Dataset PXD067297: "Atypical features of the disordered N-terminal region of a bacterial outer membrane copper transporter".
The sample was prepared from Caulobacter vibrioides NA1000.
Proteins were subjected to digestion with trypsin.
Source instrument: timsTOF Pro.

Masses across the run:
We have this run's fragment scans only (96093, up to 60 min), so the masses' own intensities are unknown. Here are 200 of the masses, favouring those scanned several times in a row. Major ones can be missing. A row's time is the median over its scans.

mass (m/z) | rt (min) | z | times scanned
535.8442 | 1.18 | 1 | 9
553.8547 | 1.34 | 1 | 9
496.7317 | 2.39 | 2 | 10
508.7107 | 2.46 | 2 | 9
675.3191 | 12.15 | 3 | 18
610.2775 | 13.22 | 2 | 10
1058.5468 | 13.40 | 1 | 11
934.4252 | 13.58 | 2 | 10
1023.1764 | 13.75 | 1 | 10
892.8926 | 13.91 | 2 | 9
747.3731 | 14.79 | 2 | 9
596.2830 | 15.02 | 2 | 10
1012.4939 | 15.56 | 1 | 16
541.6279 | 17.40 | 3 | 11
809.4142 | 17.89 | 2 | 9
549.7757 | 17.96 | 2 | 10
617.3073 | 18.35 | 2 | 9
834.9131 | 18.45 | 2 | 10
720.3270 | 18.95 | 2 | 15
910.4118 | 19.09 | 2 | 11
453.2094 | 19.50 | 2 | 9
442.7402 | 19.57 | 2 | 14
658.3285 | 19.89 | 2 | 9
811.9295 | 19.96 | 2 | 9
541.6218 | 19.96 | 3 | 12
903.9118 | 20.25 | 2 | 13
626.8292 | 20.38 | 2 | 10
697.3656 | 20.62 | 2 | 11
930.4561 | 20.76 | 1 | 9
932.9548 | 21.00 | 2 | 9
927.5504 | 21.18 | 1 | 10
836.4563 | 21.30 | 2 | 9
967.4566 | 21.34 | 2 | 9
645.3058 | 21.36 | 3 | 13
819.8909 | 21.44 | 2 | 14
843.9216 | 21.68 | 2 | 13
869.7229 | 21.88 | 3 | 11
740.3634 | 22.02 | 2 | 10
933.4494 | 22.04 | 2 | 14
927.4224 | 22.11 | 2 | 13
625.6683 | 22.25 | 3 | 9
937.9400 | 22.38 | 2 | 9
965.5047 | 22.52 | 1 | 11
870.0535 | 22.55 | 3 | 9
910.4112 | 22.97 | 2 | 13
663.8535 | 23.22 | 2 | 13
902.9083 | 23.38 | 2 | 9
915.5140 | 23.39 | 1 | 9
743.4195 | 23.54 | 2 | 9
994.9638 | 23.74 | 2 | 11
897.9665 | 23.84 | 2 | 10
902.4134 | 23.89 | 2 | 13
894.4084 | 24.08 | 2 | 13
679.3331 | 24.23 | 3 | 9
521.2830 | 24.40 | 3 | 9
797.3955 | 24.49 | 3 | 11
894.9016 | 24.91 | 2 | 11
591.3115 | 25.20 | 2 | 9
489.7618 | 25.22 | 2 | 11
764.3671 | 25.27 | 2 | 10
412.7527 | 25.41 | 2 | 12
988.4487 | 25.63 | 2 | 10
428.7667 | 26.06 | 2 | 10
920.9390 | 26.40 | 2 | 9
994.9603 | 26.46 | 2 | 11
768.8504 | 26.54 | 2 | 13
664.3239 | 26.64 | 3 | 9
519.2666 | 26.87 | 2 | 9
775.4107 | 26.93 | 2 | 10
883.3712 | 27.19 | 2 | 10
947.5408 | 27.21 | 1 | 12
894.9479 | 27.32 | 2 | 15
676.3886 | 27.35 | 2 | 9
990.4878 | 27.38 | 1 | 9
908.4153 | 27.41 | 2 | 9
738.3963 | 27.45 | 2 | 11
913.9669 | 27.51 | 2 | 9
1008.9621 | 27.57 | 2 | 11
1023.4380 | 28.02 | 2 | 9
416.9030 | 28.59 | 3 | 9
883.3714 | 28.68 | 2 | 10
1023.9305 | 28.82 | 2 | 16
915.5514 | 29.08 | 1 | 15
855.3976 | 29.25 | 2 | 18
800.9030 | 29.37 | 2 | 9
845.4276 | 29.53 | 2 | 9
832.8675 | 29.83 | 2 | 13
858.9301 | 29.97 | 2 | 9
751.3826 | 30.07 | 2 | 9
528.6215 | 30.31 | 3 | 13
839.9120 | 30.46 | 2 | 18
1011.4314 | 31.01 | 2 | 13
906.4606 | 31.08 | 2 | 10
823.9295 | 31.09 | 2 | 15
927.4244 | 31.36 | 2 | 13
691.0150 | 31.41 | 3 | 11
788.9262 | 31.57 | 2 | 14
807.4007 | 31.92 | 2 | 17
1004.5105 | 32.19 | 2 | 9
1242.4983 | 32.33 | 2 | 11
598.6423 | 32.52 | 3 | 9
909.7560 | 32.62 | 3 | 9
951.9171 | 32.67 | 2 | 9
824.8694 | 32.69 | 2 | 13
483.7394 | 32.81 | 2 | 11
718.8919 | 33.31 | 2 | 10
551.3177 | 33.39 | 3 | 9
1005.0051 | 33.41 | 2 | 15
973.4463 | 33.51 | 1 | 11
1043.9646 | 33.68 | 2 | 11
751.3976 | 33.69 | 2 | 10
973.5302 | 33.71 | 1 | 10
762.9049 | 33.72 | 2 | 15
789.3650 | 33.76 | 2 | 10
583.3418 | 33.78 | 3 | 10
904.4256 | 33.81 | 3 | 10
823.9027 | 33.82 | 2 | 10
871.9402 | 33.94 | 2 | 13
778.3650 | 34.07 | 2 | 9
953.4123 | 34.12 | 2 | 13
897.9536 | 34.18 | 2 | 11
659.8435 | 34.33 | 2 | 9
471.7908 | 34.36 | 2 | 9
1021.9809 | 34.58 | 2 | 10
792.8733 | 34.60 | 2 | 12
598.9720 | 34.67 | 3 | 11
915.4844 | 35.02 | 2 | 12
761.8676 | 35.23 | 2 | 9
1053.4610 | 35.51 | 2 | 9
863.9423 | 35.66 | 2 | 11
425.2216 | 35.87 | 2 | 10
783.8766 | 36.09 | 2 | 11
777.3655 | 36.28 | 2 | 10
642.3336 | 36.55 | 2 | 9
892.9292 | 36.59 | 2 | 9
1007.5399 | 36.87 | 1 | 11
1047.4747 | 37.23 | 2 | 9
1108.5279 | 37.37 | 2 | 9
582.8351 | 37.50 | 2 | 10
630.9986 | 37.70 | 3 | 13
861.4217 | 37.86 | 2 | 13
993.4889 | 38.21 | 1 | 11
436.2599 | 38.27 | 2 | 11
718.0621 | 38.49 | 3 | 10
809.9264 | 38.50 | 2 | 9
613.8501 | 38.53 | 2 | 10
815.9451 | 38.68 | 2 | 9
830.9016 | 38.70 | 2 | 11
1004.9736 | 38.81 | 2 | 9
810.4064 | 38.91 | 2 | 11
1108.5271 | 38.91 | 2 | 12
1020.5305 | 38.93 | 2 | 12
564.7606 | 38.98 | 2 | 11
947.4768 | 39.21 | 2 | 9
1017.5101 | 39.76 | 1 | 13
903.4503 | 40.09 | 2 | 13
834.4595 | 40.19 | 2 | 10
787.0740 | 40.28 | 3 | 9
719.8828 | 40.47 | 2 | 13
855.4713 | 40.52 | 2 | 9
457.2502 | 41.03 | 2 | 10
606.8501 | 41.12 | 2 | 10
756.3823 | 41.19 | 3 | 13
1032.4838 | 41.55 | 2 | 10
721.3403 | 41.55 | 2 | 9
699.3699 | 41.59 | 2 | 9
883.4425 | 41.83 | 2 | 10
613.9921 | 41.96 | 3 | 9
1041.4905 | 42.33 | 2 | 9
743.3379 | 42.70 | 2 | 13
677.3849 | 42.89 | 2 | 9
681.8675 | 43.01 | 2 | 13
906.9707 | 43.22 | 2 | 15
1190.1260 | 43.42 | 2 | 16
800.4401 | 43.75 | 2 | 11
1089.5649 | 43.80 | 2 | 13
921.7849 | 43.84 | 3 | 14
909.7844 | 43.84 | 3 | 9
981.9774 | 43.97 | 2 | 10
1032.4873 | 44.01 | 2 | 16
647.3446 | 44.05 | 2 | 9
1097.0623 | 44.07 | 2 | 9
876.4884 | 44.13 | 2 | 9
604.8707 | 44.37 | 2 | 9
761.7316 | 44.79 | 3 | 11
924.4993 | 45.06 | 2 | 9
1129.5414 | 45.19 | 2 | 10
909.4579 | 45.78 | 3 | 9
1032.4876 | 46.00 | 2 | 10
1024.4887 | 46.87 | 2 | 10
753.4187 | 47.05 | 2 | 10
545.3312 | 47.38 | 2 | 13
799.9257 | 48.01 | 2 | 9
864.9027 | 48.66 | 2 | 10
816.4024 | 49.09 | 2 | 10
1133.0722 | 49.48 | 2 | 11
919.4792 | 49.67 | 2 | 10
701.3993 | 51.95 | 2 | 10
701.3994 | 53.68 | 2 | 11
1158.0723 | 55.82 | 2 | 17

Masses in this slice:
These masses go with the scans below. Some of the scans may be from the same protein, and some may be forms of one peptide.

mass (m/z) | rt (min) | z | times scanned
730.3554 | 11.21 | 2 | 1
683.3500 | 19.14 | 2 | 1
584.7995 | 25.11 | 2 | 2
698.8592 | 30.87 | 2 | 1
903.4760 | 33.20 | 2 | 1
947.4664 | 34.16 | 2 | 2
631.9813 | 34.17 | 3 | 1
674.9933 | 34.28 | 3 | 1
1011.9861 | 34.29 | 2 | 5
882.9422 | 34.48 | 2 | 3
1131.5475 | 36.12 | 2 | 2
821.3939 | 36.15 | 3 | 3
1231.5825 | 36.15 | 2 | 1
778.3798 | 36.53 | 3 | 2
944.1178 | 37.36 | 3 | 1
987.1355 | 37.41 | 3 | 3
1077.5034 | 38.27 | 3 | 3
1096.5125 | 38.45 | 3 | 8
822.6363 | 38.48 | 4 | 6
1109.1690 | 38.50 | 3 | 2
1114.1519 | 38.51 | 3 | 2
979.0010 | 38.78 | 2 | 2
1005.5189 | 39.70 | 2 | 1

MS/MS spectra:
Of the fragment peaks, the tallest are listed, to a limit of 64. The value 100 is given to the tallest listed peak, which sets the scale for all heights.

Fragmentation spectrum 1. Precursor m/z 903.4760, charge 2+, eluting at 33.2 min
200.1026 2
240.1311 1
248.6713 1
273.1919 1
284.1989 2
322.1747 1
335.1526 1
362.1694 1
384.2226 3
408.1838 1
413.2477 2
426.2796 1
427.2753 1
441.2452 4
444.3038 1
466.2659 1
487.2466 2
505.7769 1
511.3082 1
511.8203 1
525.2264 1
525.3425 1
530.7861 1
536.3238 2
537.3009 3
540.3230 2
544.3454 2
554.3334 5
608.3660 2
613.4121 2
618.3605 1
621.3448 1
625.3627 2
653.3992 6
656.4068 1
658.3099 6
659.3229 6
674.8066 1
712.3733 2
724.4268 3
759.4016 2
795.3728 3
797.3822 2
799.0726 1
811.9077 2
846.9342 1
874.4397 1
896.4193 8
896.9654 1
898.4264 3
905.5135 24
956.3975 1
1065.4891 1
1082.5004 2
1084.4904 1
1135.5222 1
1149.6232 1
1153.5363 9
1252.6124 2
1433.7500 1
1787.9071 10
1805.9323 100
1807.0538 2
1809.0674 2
Peptide: LAAQGLVAWTHGNNPEK (strong)
What each peak is: 487.2466 -> y4 | 658.3099 -> y6 | 795.3728 -> y7 | 896.4193 -> y8 | 1082.5004 -> y9 | 1153.5363 -> y10 | 1252.6124 -> y11 | 846.9342 -> y16 2+ | 384.2226 -> b4 | 441.2452 -> b5 | 554.3334 -> b6 | 653.3992 -> b7 | 724.4268 -> b8 | 1433.7500 -> b14 | 1065.4891 -> y9-NH3 | 1135.5222 -> y10-H2O | 536.3238 -> b6-H2O | 537.3009 -> b6-NH3 | 413.2477 -> a5 | 1805.9323 -> p | 284.1989 -> int. LVA

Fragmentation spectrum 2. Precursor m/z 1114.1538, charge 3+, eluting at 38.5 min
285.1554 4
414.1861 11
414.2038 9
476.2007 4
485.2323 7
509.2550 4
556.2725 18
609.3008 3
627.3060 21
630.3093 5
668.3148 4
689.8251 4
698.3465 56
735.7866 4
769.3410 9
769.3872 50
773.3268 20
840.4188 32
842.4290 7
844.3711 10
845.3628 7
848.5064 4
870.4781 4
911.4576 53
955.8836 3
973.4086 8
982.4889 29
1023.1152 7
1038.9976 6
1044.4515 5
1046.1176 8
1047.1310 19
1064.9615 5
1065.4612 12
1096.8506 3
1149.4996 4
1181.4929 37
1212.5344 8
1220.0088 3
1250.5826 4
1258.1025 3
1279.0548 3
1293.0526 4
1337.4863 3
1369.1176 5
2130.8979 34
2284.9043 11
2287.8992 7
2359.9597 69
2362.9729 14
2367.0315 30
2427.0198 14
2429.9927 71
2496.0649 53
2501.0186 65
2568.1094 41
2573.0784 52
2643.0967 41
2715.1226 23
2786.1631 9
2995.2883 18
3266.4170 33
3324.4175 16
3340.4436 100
Peptide: AAAAEAAAAAAAAPAVEEAPAEEAPAAEAPAEEAAEG, carrying an iron(III) ion in place of three protons (+52.911 Da) at an undetermined site (weak)
What each peak is: 476.2007 -> y5 | 773.3268 -> y8 | 844.3711 -> y9 | 973.4086 -> y10 | 1044.4515 -> y11 | 1212.5344 -> y13 | 2429.9927 -> y25 | 2501.0186 -> y26 | 2643.0967 -> y28 | 285.1554 -> b4 | 414.2038 -> b5 | 485.2323 -> b6 | 556.2725 -> b7 | 627.3060 -> b8 | 698.3465 -> b9 | 769.3872 -> b10 | 840.4188 -> b11 | 911.4576 -> b12 | 982.4889 -> b13 | 2568.1094 -> b29 | 609.3008 -> b8-H2O | 3340.4436 -> p

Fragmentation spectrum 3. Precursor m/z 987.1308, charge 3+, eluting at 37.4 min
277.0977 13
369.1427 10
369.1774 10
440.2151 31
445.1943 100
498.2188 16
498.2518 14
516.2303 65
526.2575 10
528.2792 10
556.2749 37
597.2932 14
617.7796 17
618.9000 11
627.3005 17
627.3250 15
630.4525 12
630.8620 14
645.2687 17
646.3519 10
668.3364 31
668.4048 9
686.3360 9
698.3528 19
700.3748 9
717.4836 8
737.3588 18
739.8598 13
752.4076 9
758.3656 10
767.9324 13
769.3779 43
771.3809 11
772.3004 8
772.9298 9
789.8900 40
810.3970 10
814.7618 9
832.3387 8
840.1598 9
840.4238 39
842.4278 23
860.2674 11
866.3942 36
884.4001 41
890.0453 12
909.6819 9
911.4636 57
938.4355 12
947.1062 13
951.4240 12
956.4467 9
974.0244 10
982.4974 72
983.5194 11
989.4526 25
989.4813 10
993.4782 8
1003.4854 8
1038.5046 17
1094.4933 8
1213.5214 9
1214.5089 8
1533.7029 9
Peptide: AAAAEAAAAAAAAPAVEEAPAEEAPAAEAPAEE (strong)
What each peak is: 277.0977 -> y2 | 445.1943 -> y4 | 516.2303 -> y5 | 645.2687 -> y6 | 884.4001 -> y9 | 1213.5214 -> y12 | 556.2749 -> b7 | 627.3005 -> b8 | 698.3528 -> b9 | 769.3779 -> b10 | 840.4238 -> b11 | 911.4636 -> b12 | 982.4974 -> b13 | 498.2188 -> y5-H2O | 866.3942 -> y9-H2O | 528.2792 -> a7 | 369.1774 -> int. EAPA | 440.2151 -> int. PAAEA

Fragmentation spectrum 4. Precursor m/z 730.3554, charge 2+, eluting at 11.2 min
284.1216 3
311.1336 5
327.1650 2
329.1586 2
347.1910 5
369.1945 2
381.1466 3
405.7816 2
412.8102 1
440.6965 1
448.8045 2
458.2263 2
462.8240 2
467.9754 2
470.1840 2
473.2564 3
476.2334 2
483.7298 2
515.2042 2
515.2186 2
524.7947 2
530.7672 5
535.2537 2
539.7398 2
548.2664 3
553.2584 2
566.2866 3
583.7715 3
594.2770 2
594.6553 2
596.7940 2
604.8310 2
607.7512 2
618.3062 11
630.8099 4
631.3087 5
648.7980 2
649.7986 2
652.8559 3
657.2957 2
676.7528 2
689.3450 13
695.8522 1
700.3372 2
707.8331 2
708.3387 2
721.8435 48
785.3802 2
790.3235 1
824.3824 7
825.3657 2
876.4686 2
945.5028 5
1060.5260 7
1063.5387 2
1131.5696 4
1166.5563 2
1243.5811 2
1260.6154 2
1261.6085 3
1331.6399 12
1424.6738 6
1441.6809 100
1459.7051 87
Peptide: QAEADAK(cam)AAAEAEK (moderate)
What each peak is: 347.1910 -> y3 | 476.2334 -> y4 | 618.3062 -> y6 | 689.3450 -> y7 | 945.5028 -> y9 | 473.2564 -> y9 2+ | 1060.5260 -> y10 | 530.7672 -> y10 2+ | 1131.5696 -> y11 | 566.2866 -> y11 2+ | 1260.6154 -> y12 | 630.8099 -> y12 2+ | 1331.6399 -> y13 | 515.2042 -> b5 | 657.2957 -> b13 2+ | 458.2263 -> y4-H2O | 1243.5811 -> y12-NH3 | 311.1336 -> b3-H2O | 824.3824 -> b8-H2O | 825.3657 -> b8-NH3 | 483.7298 -> b10-H2O 2+ | 548.2664 -> b11-H2O 2+ | 1166.5563 -> b12-H2O | 583.7715 -> b12-H2O 2+ | 648.7980 -> b13-NH3 2+ | 721.8435 -> p-NH3 2+ | 1459.7051 -> p | 631.3087 -> y12 2+ isotope

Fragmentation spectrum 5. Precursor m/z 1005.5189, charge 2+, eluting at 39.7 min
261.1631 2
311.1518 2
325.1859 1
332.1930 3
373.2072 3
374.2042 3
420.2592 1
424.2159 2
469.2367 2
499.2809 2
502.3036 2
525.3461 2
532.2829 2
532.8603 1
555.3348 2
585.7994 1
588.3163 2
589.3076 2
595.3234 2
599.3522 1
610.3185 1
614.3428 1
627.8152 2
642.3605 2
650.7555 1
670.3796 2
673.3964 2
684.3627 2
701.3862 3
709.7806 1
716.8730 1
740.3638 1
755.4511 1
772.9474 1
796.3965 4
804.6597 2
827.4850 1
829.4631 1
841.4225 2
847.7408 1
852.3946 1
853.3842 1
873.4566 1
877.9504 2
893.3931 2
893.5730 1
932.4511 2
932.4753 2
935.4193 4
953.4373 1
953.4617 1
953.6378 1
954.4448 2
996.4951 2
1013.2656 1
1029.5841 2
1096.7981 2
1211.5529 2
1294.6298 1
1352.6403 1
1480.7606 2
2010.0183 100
Peptide: FLAAQGLVAWTH(cam)GNNPEK (very weak)
What each peak is: 373.2072 -> y3 | 852.3946 -> y7 | 953.4373 -> y8 | 740.3638 -> y13 2+ | 261.1631 -> b2 | 332.1930 -> b3 | 588.3163 -> b6 | 701.3862 -> b7 | 932.4511 -> b17 2+ | 469.2367 -> y4-H2O | 935.4193 -> y8-H2O | 684.3627 -> b7-NH3 | 673.3964 -> a7 | 996.4951 -> p-H2O 2+ | 2010.0183 -> p | 954.4448 -> y8 isotope

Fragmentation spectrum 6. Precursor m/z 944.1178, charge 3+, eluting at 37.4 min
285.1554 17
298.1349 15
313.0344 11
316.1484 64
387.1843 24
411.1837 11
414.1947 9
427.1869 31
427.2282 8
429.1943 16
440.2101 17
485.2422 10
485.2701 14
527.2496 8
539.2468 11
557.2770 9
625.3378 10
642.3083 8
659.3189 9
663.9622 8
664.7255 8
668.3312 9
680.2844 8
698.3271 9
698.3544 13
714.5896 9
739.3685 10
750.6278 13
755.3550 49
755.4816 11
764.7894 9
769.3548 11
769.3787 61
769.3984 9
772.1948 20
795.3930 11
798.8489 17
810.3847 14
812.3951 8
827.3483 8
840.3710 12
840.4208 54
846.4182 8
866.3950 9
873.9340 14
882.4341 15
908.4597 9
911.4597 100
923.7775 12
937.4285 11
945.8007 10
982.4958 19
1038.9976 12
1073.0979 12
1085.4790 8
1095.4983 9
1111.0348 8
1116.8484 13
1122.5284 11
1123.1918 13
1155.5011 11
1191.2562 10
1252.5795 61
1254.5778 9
Relative to scan 3, this peptide measures about 129.04 Da lighter. Shared peaks include that scan's b9, b10, b11, b12 and b13. Shifted by that mass: that scan's y4 to 316.1484 (y3 here), y5 to 387.1843 (y4 here), y9 to 755.3550 (y8 here).
Peptide: AAAAEAAAAAAAAPAVEEAPAEEAPAAEAPAE (strong)
What each peak is: 316.1484 -> y3 | 387.1843 -> y4 | 755.3550 -> y8 | 1155.5011 -> y12 | 1252.5795 -> y13 | 285.1554 -> b4 | 414.1947 -> b5 | 485.2422 -> b6 | 698.3544 -> b9 | 769.3787 -> b10 | 840.4208 -> b11 | 911.4597 -> b12 | 982.4958 -> b13 | 298.1349 -> y3-H2O | 937.4285 -> y10-H2O | 429.1943 -> int. AVEE | 440.2101 -> int. PAAEA

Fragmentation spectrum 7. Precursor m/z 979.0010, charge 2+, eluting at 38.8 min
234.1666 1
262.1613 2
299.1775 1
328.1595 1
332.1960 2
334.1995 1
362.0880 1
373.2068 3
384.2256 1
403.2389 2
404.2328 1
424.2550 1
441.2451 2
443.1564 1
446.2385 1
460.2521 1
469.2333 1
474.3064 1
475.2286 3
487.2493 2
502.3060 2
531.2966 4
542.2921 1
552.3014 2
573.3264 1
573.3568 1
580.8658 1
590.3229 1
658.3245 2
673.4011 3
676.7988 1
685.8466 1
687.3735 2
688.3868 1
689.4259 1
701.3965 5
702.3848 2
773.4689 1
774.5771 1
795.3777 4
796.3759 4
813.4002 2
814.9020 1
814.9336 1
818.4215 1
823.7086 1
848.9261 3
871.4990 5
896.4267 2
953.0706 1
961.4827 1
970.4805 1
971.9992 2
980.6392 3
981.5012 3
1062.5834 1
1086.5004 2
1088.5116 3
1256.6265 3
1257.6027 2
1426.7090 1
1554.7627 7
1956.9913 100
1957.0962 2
Relative to scan 1, the neutral mass is about 151.05 Da heavier. Shared peaks include that scan's y4, y6, y7 and y8.
Peptide: FLAAQGLVAW(kyn)THGNNPEK (strong)
What each peak is: 373.2068 -> y3 | 487.2493 -> y4 | 658.3245 -> y6 | 795.3777 -> y7 | 896.4267 -> y8 | 1086.5004 -> y9 | 1256.6265 -> y11 | 1426.7090 -> y13 | 1554.7627 -> y14 | 813.4002 -> y15 2+ | 848.9261 -> y16 2+ | 332.1960 -> b3 | 403.2389 -> b4 | 531.2966 -> b5 | 701.3965 -> b7 | 871.4990 -> b9 | 469.2333 -> y4-H2O | 673.4011 -> a7 | 970.4805 -> p-NH3 2+ | 1956.9913 -> p | 328.1595 -> int. AAQG | 384.2256 -> int. LAAQ | 796.3759 -> y7 isotope

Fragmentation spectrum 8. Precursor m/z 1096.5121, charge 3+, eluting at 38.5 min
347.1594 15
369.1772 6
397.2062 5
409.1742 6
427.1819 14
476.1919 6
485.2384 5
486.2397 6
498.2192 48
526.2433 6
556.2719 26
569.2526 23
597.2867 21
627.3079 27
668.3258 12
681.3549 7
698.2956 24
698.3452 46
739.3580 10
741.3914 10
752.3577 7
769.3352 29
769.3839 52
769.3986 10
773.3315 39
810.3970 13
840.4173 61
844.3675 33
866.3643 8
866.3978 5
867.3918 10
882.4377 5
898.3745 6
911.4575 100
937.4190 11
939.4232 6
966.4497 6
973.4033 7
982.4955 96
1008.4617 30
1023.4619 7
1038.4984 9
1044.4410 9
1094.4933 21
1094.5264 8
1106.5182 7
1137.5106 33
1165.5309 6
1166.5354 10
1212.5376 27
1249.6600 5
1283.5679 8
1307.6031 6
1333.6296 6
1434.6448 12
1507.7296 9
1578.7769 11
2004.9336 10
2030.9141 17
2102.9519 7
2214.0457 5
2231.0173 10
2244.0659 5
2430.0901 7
Against scan 3, the neutral mass is about 328.14 Da heavier. Recurring here: scan 3's b7, b8, b9, b10, b11, b12 and b13. Shifted by that mass: that scan's y4 to 773.3315 (y8 here), y5 to 844.3675 (y9 here), y6 to 973.4033 (y10 here), y9 to 1212.5376 (y13 here).
Peptide: AAAAEAAAAAAAAPAVEEAPAEEAPAAEAPAEEAAEG (very strong)
What each peak is: 347.1594 -> y4 | 476.1919 -> y5 | 773.3315 -> y8 | 844.3675 -> y9 | 973.4033 -> y10 | 1044.4410 -> y11 | 1212.5376 -> y13 | 1283.5679 -> y14 | 485.2384 -> b6 | 556.2719 -> b7 | 627.3079 -> b8 | 698.3452 -> b9 | 769.3839 -> b10 | 840.4173 -> b11 | 911.4575 -> b12 | 982.4955 -> b13 | 1249.6600 -> b16 | 1507.7296 -> b18 | 1578.7769 -> b19 | 2004.9336 -> b23 | 2244.0659 -> b26 | 2430.0901 -> y26-H2O | 741.3914 -> a10 | 369.1772 -> int. EAPA | 397.2062 -> int. PAVE | 427.1819 -> int. EEAP | 498.2192 -> int. PAEEA | 569.2526 -> int. PAEEAA | 597.2867 -> int. PAVEEA

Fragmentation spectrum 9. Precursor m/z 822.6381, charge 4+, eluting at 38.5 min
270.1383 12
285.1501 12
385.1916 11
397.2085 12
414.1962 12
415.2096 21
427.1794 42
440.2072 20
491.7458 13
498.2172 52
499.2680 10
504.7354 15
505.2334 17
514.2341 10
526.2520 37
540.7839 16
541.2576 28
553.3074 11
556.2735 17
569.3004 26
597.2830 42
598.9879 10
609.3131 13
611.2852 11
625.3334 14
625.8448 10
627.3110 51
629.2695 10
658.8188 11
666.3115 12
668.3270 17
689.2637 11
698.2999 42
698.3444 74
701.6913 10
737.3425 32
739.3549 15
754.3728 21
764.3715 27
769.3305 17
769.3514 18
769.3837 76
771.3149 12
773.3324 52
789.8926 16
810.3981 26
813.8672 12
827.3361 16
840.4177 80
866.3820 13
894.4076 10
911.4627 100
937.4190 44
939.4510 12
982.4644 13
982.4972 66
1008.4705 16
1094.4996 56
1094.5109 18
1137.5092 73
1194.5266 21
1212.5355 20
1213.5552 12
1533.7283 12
The same neutral mass as scan 8, in a different charge state and at about the same time. Recurring here: that scan's b8, b9, b10, b11, b12, b13, y8 and y13.
Peptide: AAAAEAAAAAAAAPAVEEAPAEEAPAAEAPAEEAAEG (strong)
What each peak is: 773.3324 -> y8 | 1212.5355 -> y13 | 285.1501 -> b4 | 414.1962 -> b5 | 556.2735 -> b7 | 627.3110 -> b8 | 698.3444 -> b9 | 769.3837 -> b10 | 840.4177 -> b11 | 911.4627 -> b12 | 982.4972 -> b13 | 1194.5266 -> y13-H2O | 397.2085 -> int. PAVE | 427.1794 -> int. EEAP | 498.2172 -> int. PAEEA | 526.2520 -> int. PAVEE

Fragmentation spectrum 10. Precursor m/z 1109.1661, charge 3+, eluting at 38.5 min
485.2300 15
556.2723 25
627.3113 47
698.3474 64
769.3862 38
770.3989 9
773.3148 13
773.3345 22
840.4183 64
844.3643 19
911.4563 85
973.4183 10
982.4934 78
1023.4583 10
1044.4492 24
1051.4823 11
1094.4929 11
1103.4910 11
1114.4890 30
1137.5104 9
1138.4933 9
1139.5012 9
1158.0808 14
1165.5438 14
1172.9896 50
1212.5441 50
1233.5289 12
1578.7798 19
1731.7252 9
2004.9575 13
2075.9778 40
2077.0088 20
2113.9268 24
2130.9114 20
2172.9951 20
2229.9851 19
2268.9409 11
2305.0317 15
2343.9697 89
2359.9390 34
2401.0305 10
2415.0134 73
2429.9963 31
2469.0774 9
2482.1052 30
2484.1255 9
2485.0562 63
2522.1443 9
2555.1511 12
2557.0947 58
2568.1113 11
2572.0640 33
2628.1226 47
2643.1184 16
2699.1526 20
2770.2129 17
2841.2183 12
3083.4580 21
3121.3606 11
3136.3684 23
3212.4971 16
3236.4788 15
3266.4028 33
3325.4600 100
Peptide: AAAAEAAAAAAAAPAVEEAPAEEAPAAEAPAEEAAEG + a potassium ion in place of a proton (+37.956 Da) (site open) (weak)
What each peak is: 773.3345 -> y8 | 844.3643 -> y9 | 973.4183 -> y10 | 1044.4492 -> y11 | 1212.5441 -> y13 | 2343.9697 -> y24 | 2415.0134 -> y25 | 2557.0947 -> y27 | 2628.1226 -> y28 | 2699.1526 -> y29 | 2770.2129 -> y30 | 2841.2183 -> y31 | 485.2300 -> b6 | 556.2723 -> b7 | 627.3113 -> b8 | 698.3474 -> b9 | 769.3862 -> b10 | 840.4183 -> b11 | 911.4563 -> b12 | 982.4934 -> b13 | 1578.7798 -> b19 | 2113.9268 -> b24 | 2482.1052 -> b28 | 3121.3606 -> b35 | 3236.4788 -> y36-H2O | 1103.4910 -> p-NH3 3+ | 3325.4600 -> p

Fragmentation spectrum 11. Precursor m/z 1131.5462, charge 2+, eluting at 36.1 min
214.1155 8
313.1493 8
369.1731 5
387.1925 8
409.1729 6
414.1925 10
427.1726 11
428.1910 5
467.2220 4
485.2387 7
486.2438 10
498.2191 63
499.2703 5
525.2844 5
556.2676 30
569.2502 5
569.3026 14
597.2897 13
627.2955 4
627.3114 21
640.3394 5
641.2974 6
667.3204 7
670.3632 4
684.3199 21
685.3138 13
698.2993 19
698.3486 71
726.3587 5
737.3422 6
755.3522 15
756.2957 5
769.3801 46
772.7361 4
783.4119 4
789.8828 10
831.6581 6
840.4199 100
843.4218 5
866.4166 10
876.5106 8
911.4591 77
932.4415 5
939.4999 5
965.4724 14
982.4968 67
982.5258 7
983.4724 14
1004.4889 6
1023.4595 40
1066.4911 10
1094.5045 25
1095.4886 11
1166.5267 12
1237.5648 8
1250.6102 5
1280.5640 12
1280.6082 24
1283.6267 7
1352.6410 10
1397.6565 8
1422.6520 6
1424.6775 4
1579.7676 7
Relative to scan 6, this peptide measures about 568.25 Da lighter. Shared peaks include that scan's b5, b6, b9, b10, b11, b12 and b13. Shifted by that mass: scan 6's y13 to 684.3199 (y7 here).
Peptide: AAAAEAAAAAAAAPAVEEAPAEEAPA (very strong)
What each peak is: 387.1925 -> y4 | 684.3199 -> y7 | 755.3522 -> y8 | 1280.6082 -> y13 | 1422.6520 -> y15 | 214.1155 -> b3 | 414.1925 -> b5 | 485.2387 -> b6 | 556.2676 -> b7 | 627.3114 -> b8 | 698.3486 -> b9 | 769.3801 -> b10 | 840.4199 -> b11 | 911.4591 -> b12 | 982.4968 -> b13 | 369.1731 -> y4-H2O | 498.2191 -> y5-H2O | 569.2502 -> y6-H2O | 737.3422 -> y8-H2O | 1094.5045 -> y11-H2O | 467.2220 -> b6-H2O | 597.2897 -> int. PAVEEA

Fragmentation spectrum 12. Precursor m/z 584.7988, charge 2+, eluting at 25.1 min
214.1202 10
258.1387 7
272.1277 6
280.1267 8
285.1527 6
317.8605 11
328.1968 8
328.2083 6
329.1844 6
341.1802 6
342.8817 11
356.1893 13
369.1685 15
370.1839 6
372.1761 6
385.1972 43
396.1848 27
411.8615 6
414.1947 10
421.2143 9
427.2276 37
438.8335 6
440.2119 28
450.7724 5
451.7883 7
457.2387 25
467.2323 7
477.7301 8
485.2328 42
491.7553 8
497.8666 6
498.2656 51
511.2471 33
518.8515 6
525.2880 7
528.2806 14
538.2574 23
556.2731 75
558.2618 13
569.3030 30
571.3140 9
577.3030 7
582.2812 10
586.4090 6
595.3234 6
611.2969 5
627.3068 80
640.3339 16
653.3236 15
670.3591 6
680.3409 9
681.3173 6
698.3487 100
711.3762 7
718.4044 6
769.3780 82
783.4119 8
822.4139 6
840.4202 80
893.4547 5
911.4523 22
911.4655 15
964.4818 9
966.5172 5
Compared with scan 11, this peptide measures about 1093.49 Da lighter. The peaks in common include that scan's b5, b6, b7, b8, b9, b10, b11 and b12.
Peptide: AAAAEAAAAAAAAPA (very strong)
What each peak is: 329.1844 -> y4 | 214.1202 -> b3 | 285.1527 -> b4 | 414.1947 -> b5 | 485.2328 -> b6 | 556.2731 -> b7 | 627.3068 -> b8 | 698.3487 -> b9 | 769.3780 -> b10 | 840.4202 -> b11 | 911.4523 -> b12 | 396.1848 -> b5-H2O | 467.2323 -> b6-H2O | 538.2574 -> b7-H2O | 680.3409 -> b9-H2O | 822.4139 -> b11-H2O | 893.4547 -> b12-H2O | 964.4818 -> b13-H2O | 457.2387 -> a6

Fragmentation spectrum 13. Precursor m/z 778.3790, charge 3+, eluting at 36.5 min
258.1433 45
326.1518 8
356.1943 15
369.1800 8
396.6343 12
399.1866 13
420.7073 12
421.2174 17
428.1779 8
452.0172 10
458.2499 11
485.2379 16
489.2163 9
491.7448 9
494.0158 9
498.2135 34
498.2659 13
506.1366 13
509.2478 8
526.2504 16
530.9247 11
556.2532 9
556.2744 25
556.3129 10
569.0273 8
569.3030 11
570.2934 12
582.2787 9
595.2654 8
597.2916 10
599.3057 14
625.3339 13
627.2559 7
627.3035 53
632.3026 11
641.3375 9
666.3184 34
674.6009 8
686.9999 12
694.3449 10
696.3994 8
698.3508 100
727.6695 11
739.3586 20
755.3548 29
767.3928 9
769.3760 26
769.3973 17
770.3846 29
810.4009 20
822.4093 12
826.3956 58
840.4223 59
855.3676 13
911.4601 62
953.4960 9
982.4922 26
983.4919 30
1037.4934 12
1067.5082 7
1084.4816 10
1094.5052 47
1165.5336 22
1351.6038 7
Against scan 11, the neutral mass is about 71.04 Da heavier. Shared peaks include that scan's b6, b7, b8, b9, b10, b11, b12 and b13. Moved by the same mass: that scan's y7 to 755.3548 (y8 here), y8 to 826.3956 (y9 here).
Peptide: AAAAEAAAAAAAAPAVEEAPAEEAPAA (strong)
What each peak is: 258.1433 -> y3 | 755.3548 -> y8 | 826.3956 -> y9 | 1084.4816 -> y11 | 485.2379 -> b6 | 556.2744 -> b7 | 627.3035 -> b8 | 698.3508 -> b9 | 769.3760 -> b10 | 840.4223 -> b11 | 911.4601 -> b12 | 982.4922 -> b13 | 1165.5336 -> y12-H2O | 822.4093 -> b11-H2O | 369.1800 -> int. EAPA | 526.2504 -> int. PAVEE | 597.2916 -> int. PAVEEA | 983.4919 -> b13 isotope

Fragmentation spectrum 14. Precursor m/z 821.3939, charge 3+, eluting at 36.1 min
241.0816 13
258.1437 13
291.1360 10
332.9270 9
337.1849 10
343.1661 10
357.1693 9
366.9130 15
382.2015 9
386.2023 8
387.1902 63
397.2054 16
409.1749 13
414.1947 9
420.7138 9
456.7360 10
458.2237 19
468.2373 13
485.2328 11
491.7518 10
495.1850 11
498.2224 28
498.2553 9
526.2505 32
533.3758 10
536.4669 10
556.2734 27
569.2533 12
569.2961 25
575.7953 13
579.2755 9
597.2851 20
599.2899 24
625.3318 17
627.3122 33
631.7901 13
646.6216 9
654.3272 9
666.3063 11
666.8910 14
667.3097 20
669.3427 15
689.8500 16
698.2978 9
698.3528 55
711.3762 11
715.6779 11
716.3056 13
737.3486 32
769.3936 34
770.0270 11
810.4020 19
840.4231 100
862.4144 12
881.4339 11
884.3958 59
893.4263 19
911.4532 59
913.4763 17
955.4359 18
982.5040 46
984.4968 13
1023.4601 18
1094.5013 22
Against scan 13, the neutral mass is about 129.04 Da heavier. The peaks in common include scan 13's b6, b7, b8, b9, b10, b11, b12 and b13. Moved by the same mass: that scan's y3 to 387.1902 (y4 here), y8 to 884.3958 (y9 here), y9 to 955.4359 (y10 here).
Peptide: AAAAEAAAAAAAAPAVEEAPAEEAPAAE (very strong)
What each peak is: 387.1902 -> y4 | 458.2237 -> y5 | 716.3056 -> y7 | 884.3958 -> y9 | 955.4359 -> y10 | 414.1947 -> b5 | 485.2328 -> b6 | 556.2734 -> b7 | 627.3122 -> b8 | 698.3528 -> b9 | 769.3936 -> b10 | 840.4231 -> b11 | 911.4532 -> b12 | 982.5040 -> b13 | 569.2533 -> y6-H2O | 698.2978 -> y7-H2O | 386.2023 -> a5 | 397.2054 -> int. PAVE | 498.2224 -> int. PAEEA | 526.2505 -> int. PAVEE | 597.2851 -> int. PAVEEA

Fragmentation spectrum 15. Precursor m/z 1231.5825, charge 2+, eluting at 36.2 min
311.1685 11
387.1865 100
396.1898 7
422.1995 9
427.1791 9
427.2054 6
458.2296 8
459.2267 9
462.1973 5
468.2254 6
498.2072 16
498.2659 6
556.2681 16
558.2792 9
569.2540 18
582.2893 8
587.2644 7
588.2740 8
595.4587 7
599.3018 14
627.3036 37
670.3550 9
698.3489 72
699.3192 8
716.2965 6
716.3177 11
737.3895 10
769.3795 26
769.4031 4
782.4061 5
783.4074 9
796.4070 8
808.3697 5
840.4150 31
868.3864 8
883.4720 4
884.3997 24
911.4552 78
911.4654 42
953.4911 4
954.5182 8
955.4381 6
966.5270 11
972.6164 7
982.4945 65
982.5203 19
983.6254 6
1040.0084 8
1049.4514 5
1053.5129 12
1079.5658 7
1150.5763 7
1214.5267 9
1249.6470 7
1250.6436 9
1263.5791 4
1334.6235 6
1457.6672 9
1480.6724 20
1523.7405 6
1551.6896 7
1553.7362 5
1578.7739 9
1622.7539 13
The same neutral mass as scan 14, at another charge and at about the same time. The peaks in common include that scan's b11, b12, b13, y4, y5, y7, y9 and y10.
Peptide: AAAAEAAAAAAAAPAVEEAPAEEAPAAE (very strong)
What each peak is: 387.1865 -> y4 | 458.2296 -> y5 | 587.2644 -> y6 | 716.3177 -> y7 | 884.3997 -> y9 | 955.4381 -> y10 | 1480.6724 -> y15 | 1551.6896 -> y16 | 1622.7539 -> y17 | 556.2681 -> b7 | 627.3036 -> b8 | 698.3489 -> b9 | 769.3795 -> b10 | 840.4150 -> b11 | 911.4552 -> b12 | 982.4945 -> b13 | 1079.5658 -> b14 | 1150.5763 -> b15 | 1249.6470 -> b16 | 1578.7739 -> b19 | 569.2540 -> y6-H2O | 396.1898 -> b5-H2O | 311.1685 -> int. AAAP | 427.1791 -> int. EEAP | 1250.6436 -> b16 isotope

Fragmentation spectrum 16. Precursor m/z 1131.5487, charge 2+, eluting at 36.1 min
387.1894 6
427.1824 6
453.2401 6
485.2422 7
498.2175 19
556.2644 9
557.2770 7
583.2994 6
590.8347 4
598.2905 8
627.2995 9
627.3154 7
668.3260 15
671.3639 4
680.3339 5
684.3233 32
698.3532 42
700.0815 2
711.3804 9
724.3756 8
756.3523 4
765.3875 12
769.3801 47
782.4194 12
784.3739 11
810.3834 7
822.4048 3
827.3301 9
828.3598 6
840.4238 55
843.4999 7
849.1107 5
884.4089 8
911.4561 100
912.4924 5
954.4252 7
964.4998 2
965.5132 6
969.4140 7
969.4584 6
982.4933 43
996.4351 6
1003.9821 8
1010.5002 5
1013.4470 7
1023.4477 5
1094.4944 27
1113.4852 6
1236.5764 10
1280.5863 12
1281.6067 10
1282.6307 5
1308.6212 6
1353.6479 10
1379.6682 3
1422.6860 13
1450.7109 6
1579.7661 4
The same precursor as scan 11 and at about the same time. The peaks in common include that scan's b9, b10, b11, b12, b13, y4, y7 and y13.
Peptide: AAAAEAAAAAAAAPAVEEAPAEEAPA (strong)
What each peak is: 387.1894 -> y4 | 684.3233 -> y7 | 884.4089 -> y9 | 1013.4470 -> y10 | 1280.5863 -> y13 | 1422.6860 -> y15 | 485.2422 -> b6 | 556.2644 -> b7 | 627.3154 -> b8 | 698.3532 -> b9 | 769.3801 -> b10 | 840.4238 -> b11 | 911.4561 -> b12 | 982.4933 -> b13 | 498.2175 -> y5-H2O | 1094.4944 -> y11-H2O | 680.3339 -> b9-H2O | 822.4048 -> b11-H2O | 964.4998 -> b13-H2O | 427.1824 -> int. EEAP

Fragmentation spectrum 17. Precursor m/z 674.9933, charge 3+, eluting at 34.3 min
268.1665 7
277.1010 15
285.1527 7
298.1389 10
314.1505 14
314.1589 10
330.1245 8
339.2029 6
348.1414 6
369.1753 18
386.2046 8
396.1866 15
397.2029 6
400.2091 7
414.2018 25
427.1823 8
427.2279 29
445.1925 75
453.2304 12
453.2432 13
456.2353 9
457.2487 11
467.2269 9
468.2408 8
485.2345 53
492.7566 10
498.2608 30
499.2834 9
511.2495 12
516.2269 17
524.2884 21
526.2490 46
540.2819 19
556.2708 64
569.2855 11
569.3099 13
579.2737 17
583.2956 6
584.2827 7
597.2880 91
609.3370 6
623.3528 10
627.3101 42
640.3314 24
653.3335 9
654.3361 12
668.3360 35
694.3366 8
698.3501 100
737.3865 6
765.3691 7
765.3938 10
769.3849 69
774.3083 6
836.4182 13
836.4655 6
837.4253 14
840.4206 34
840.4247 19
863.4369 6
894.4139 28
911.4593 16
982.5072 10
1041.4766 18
Compared with scan 11, this peptide measures about 239.12 Da lighter. The peaks in common include scan 11's b6, b7, b8, b9, b10, b11, b12 and b13. Shifted by that mass: scan 11's y7 to 445.1925 (y4 here), y8 to 516.2269 (y5 here), y13 to 1041.4766 (y10 here).
Peptide: AAAAEAAAAAAAAPAVEEAPAEE (very strong)
What each peak is: 277.1010 -> y2 | 348.1414 -> y3 | 445.1925 -> y4 | 516.2269 -> y5 | 774.3083 -> y7 | 1041.4766 -> y10 | 285.1527 -> b4 | 414.2018 -> b5 | 485.2345 -> b6 | 556.2708 -> b7 | 627.3101 -> b8 | 698.3501 -> b9 | 769.3849 -> b10 | 840.4206 -> b11 | 911.4593 -> b12 | 982.5072 -> b13 | 330.1245 -> y3-H2O | 427.1823 -> y4-H2O | 396.1866 -> b5-H2O | 467.2269 -> b6-H2O | 386.2046 -> a5 | 268.1665 -> int. PAV | 298.1389 -> int. EAP | 339.2029 -> int. APAV | 369.1753 -> int. EAPA | 526.2490 -> int. PAVEE | 597.2880 -> int. PAVEEA

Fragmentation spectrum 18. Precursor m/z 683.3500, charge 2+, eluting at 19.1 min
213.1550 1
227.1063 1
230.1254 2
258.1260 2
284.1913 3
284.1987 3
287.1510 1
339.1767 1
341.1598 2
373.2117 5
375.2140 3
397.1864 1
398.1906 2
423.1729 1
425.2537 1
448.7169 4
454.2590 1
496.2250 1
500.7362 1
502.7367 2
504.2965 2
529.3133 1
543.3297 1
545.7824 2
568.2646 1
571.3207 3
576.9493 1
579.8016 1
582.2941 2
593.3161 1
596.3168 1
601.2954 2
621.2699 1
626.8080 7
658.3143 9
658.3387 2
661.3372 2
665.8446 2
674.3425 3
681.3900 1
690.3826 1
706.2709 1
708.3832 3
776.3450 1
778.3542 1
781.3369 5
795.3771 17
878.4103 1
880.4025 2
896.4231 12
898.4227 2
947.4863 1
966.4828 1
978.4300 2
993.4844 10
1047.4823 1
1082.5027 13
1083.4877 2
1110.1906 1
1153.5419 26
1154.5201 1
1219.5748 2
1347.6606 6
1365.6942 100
Relative to scan 1, this peptide measures about 440.25 Da lighter. Shared peaks include that scan's y6, y7, y8, y9 and y10. Shifted by that mass, divided by the ion's charge: scan 1's b14 to 993.4844 (b9 here), y16 2+ to 626.8080 (y11 2+ here).
Peptide: LVAWTHGNNPEK (very strong)
What each peak is: 373.2117 -> y3 | 601.2954 -> y5 | 658.3143 -> y6 | 795.3771 -> y7 | 398.1906 -> y7 2+ | 896.4231 -> y8 | 448.7169 -> y8 2+ | 1082.5027 -> y9 | 1153.5419 -> y10 | 626.8080 -> y11 2+ | 284.1987 -> b3 | 571.3207 -> b5 | 708.3832 -> b6 | 993.4844 -> b9 | 545.7824 -> b10 2+ | 1219.5748 -> b11 | 778.3542 -> y7-NH3 | 878.4103 -> y8-H2O | 568.2646 -> y10-H2O 2+ | 690.3826 -> b6-H2O | 543.3297 -> a5 | 674.3425 -> p-H2O 2+ | 1365.6942 -> p | 258.1260 -> int. AW | 423.1729 -> int. HGNN

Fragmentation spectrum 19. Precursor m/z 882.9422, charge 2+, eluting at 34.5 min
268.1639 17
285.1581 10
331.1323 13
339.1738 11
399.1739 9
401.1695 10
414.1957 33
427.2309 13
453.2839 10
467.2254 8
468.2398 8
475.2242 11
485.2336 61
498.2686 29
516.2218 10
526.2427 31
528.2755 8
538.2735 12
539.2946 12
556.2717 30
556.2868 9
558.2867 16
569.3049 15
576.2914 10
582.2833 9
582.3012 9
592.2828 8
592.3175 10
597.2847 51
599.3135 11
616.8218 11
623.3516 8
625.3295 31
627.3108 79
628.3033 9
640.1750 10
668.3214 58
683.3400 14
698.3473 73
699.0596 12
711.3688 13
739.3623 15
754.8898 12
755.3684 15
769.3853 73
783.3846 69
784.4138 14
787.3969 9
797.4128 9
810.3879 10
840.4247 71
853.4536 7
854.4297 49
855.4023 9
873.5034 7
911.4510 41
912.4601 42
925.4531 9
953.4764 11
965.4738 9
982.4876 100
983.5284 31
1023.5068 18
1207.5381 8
Compared with scan 17, the neutral mass is about 258.09 Da lighter. The peaks in common include scan 17's b6, b7, b8, b9, b10, b11, b12 and b13. Shifted by that mass: that scan's y7 to 516.2218 (y5 here), y10 to 783.3846 (y8 here).
Peptide: AAAAEAAAAAAAAPAVEEAPA (very strong)
What each peak is: 516.2218 -> y5 | 783.3846 -> y8 | 854.4297 -> y9 | 925.4531 -> y10 | 285.1581 -> b4 | 414.1957 -> b5 | 485.2336 -> b6 | 556.2717 -> b7 | 627.3108 -> b8 | 698.3473 -> b9 | 769.3853 -> b10 | 840.4247 -> b11 | 911.4510 -> b12 | 982.4876 -> b13 | 597.2847 -> y6-H2O | 668.3214 -> y7-H2O | 467.2254 -> b6-H2O | 528.2755 -> a7 | 599.3135 -> a8 | 268.1639 -> int. PAV | 912.4601 -> b12 isotope

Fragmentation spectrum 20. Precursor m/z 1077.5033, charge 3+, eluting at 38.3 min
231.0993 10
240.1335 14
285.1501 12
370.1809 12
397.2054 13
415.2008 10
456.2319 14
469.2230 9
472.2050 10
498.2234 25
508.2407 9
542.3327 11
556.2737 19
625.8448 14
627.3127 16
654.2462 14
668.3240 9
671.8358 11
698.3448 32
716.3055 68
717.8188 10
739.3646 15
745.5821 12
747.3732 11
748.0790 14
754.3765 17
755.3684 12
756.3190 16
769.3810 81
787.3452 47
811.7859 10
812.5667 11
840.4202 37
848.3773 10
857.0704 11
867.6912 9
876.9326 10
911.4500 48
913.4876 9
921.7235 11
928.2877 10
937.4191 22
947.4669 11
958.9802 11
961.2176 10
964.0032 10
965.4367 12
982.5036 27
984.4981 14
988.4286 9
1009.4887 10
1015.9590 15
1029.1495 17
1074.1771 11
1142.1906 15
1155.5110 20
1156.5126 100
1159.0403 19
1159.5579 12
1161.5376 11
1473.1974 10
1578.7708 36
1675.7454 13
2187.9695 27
Relative to scan 8, the neutral mass is about 57.03 Da lighter. Recurring here: scan 8's b7, b8, b9, b10, b11, b12, b13 and b19. Shifted by that mass: scan 8's y8 to 716.3055 (y7 here), y9 to 787.3452 (y8 here), y13 to 1155.5110 (y12 here).
Peptide: AAAAEAAAAAAAAPAVEEAPAEEAPAAEAPAEEAAE (strong)
What each peak is: 716.3055 -> y7 | 787.3452 -> y8 | 1155.5110 -> y12 | 285.1501 -> b4 | 556.2737 -> b7 | 627.3127 -> b8 | 698.3448 -> b9 | 769.3810 -> b10 | 840.4202 -> b11 | 911.4500 -> b12 | 982.5036 -> b13 | 1578.7708 -> b19 | 240.1335 -> int. AAP | 397.2054 -> int. PAVE

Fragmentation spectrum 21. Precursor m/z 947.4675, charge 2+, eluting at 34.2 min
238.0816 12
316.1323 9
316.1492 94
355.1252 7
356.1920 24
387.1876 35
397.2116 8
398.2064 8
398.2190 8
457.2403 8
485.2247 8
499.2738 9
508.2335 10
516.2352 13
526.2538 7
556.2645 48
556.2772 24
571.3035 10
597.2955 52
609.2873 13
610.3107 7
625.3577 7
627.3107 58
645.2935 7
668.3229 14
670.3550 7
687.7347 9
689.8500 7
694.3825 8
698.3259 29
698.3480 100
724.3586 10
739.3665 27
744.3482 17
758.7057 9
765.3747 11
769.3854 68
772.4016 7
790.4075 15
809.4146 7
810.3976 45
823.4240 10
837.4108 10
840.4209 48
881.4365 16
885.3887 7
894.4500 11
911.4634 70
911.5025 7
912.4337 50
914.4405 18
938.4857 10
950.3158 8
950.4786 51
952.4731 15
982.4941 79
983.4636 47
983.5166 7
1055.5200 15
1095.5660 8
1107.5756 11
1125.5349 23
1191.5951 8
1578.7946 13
Against scan 17, the neutral mass is about 129.04 Da lighter. Recurring here: scan 17's b7, b8, b9, b10, b11, b12 and b13. Shifted by that mass: scan 17's y4 to 316.1492 (y3 here), y5 to 387.1876 (y4 here), y10 to 912.4337 (y9 here).
Peptide: AAAAEAAAAAAAAPAVEEAPAE (very strong)
What each peak is: 316.1492 -> y3 | 387.1876 -> y4 | 516.2352 -> y5 | 744.3482 -> y7 | 912.4337 -> y9 | 983.4636 -> y10 | 1125.5349 -> y12 | 556.2772 -> b7 | 627.3107 -> b8 | 698.3480 -> b9 | 769.3854 -> b10 | 840.4209 -> b11 | 911.4634 -> b12 | 982.4941 -> b13 | 1578.7946 -> b19 | 609.2873 -> b8-H2O | 670.3550 -> a9 | 397.2116 -> int. PAVE | 526.2538 -> int. PAVEE

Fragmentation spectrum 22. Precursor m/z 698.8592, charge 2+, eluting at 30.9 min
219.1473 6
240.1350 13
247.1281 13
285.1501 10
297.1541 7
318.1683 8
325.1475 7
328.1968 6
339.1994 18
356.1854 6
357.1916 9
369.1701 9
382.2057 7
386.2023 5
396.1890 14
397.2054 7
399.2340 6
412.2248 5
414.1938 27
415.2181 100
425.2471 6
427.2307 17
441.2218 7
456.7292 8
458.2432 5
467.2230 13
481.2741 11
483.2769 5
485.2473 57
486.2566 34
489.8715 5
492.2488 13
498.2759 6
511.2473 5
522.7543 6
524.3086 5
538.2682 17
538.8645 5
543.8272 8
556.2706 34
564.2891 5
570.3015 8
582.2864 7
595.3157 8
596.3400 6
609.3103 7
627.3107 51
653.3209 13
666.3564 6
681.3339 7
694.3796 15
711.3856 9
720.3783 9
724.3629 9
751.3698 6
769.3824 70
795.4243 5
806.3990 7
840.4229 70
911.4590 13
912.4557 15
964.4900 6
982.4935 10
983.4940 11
Against scan 12, the neutral mass is about 228.12 Da heavier. The peaks in common include scan 12's b4, b5, b7, b8, b10, b11 and b12.
Peptide: AAAAEAAAAAAAAPAVE (very strong)
What each peak is: 247.1281 -> y2 | 318.1683 -> y3 | 415.2181 -> y4 | 486.2566 -> y5 | 285.1501 -> b4 | 414.1938 -> b5 | 556.2706 -> b7 | 627.3107 -> b8 | 769.3824 -> b10 | 840.4229 -> b11 | 911.4590 -> b12 | 982.4935 -> b13 | 397.2054 -> y4-H2O | 396.1890 -> b5-H2O | 467.2230 -> b6-H2O | 538.2682 -> b7-H2O | 609.3103 -> b8-H2O | 751.3698 -> b10-H2O | 964.4900 -> b13-H2O | 386.2023 -> a5 | 240.1350 -> int. AAP | 339.1994 -> int. APAV | 983.4940 -> b13 isotope

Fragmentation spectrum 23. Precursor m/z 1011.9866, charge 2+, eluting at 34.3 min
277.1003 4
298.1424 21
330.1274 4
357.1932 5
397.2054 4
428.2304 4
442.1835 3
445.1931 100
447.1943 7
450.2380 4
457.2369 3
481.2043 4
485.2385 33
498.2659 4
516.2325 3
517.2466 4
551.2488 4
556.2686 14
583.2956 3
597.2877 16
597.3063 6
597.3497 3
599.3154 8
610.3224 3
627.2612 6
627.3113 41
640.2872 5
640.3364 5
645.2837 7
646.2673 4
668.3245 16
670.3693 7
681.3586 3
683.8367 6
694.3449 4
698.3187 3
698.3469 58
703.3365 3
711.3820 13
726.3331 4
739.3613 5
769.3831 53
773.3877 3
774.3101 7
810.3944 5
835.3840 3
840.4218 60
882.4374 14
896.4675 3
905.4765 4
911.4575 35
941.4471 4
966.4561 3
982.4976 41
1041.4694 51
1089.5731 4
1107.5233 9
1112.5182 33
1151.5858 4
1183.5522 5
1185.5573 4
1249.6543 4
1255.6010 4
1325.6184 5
Same neutral mass as scan 17, at another charge and at about the same time. Shared peaks include that scan's b11, b12, b13, y2, y4, y5, y7 and y10.
Peptide: AAAAEAAAAAAAAPAVEEAPAEE (very strong)
What each peak is: 277.1003 -> y2 | 445.1931 -> y4 | 516.2325 -> y5 | 645.2837 -> y6 | 774.3101 -> y7 | 1041.4694 -> y10 | 1112.5182 -> y11 | 1183.5522 -> y12 | 1325.6184 -> y14 | 485.2385 -> b6 | 556.2686 -> b7 | 627.3113 -> b8 | 698.3469 -> b9 | 769.3831 -> b10 | 840.4218 -> b11 | 911.4575 -> b12 | 982.4976 -> b13 | 1249.6543 -> b16 | 330.1274 -> y3-H2O | 627.2612 -> y6-H2O | 599.3154 -> a8 | 298.1424 -> int. EAP | 397.2054 -> int. PAVE | 597.2877 -> int. PAVEEA

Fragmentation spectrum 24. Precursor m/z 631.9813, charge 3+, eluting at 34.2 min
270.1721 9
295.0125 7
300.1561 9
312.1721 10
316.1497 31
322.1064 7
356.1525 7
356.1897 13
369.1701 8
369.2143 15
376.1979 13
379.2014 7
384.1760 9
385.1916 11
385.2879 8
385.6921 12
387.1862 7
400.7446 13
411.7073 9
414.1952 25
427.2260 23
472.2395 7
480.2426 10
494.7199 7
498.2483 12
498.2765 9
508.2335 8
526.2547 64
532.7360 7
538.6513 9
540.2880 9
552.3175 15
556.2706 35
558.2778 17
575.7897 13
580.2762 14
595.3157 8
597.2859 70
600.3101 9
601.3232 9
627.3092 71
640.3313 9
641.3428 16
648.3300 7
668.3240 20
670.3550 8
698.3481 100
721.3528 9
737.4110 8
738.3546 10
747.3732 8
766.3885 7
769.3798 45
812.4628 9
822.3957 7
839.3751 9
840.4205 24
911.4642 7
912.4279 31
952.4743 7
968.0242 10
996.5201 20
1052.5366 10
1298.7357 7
Same neutral mass as scan 21, at another charge and at about the same time. The peaks in common include scan 21's b8, b9, b10, b11, b12, y3, y4 and y9.
Peptide: AAAAEAAAAAAAAPAVEEAPAE (strong)
What each peak is: 316.1497 -> y3 | 387.1862 -> y4 | 912.4279 -> y9 | 414.1952 -> b5 | 556.2706 -> b7 | 627.3092 -> b8 | 698.3481 -> b9 | 769.3798 -> b10 | 840.4205 -> b11 | 911.4642 -> b12 | 670.3550 -> a9 | 300.1561 -> int. AVE | 597.2859 -> int. PAVEEA

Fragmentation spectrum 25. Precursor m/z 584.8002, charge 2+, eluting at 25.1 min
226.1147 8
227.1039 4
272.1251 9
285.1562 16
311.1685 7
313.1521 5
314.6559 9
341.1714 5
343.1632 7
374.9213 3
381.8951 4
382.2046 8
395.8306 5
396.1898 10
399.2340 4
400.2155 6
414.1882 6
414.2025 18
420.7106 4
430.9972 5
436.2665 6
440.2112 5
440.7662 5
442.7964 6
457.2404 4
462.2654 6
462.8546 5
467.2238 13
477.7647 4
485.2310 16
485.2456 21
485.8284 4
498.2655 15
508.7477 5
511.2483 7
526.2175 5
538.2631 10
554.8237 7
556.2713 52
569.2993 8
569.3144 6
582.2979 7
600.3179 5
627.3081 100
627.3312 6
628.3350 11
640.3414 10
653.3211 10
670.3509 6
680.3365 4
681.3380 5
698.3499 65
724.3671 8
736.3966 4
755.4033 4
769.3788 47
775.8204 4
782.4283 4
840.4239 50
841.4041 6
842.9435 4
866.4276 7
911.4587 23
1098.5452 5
The same precursor as scan 12 and at about the same time. Recurring here: that scan's b5, b6, b7, b8, b9, b10, b11 and b12.
Peptide: AAAAEAAAAAAAAPA (very strong)
What each peak is: 400.2155 -> y5 | 755.4033 -> y10 | 285.1562 -> b4 | 414.2025 -> b5 | 485.2310 -> b6 | 556.2713 -> b7 | 627.3081 -> b8 | 698.3499 -> b9 | 769.3788 -> b10 | 840.4239 -> b11 | 911.4587 -> b12 | 311.1685 -> y4-H2O | 866.4276 -> y11-H2O | 396.1898 -> b5-H2O | 467.2238 -> b6-H2O | 538.2631 -> b7-H2O | 680.3365 -> b9-H2O | 457.2404 -> a6 | 670.3509 -> a9 | 272.1251 -> int. AAE | 343.1632 -> int. AAAE

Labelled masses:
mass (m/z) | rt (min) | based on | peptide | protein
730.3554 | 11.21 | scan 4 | QAEADAK(cam)AAAEAEK (uncertain) | rpsP, if the peptide is right
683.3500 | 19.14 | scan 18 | LVAWTHGNNPEK | rpsP
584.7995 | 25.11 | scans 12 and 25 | AAAAEAAAAAAAAPA | rpsP
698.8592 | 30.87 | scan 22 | AAAAEAAAAAAAAPAVE | rpsP
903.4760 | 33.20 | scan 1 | LAAQGLVAWTHGNNPEK | rpsP
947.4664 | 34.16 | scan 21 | AAAAEAAAAAAAAPAVEEAPAE | rpsP
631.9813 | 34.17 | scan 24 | AAAAEAAAAAAAAPAVEEAPAE | rpsP
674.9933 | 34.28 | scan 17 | AAAAEAAAAAAAAPAVEEAPAEE | rpsP
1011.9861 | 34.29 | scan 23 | AAAAEAAAAAAAAPAVEEAPAEE | rpsP
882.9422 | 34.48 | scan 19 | AAAAEAAAAAAAAPAVEEAPA | rpsP
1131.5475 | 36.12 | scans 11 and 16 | AAAAEAAAAAAAAPAVEEAPAEEAPA | rpsP
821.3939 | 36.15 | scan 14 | AAAAEAAAAAAAAPAVEEAPAEEAPAAE | rpsP
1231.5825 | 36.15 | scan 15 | AAAAEAAAAAAAAPAVEEAPAEEAPAAE | rpsP
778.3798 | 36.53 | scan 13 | AAAAEAAAAAAAAPAVEEAPAEEAPAA | rpsP
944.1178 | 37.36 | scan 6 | AAAAEAAAAAAAAPAVEEAPAEEAPAAEAPAE | rpsP
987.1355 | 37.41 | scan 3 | AAAAEAAAAAAAAPAVEEAPAEEAPAAEAPAEE | rpsP
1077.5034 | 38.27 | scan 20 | AAAAEAAAAAAAAPAVEEAPAEEAPAAEAPAEEAAE | rpsP
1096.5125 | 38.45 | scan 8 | AAAAEAAAAAAAAPAVEEAPAEEAPAAEAPAEEAAEG | rpsP
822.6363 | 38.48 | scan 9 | AAAAEAAAAAAAAPAVEEAPAEEAPAAEAPAEEAAEG | rpsP
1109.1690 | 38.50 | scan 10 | AAAAEAAAAAAAAPAVEEAPAEEAPAAEAPAEEAAEG and a potassium ion in place of a proton (+37.956 Da), position not fixed by the fragments (only a guess) | rpsP, if the peptide is right
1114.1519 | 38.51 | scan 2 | AAAAEAAAAAAAAPAVEEAPAEEAPAAEAPAEEAAEG and an iron(III) ion in place of three protons (+52.911 Da), position not fixed by the fragments (only a guess) | rpsP, if the peptide is right
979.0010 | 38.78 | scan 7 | FLAAQGLVAW(kyn)THGNNPEK | rpsP
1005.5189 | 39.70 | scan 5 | FLAAQGLVAWTH(cam)GNNPEK (only a guess) | rpsP, if the peptide is right

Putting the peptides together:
- Scans 1, 3, 6, 7, 8, 9, 11, 12, 13, 14, 15, 16, 17, 18, 19, 20, 21, 22, 23, 24 and 25: 15 peptides of Small ribosomal subunit protein bS16 (rpsP, B8GVS9). These scans cover residues 75-92 and 129-165 of its 165 residues. Scans 2, 4, 5 and 10 may belong here too.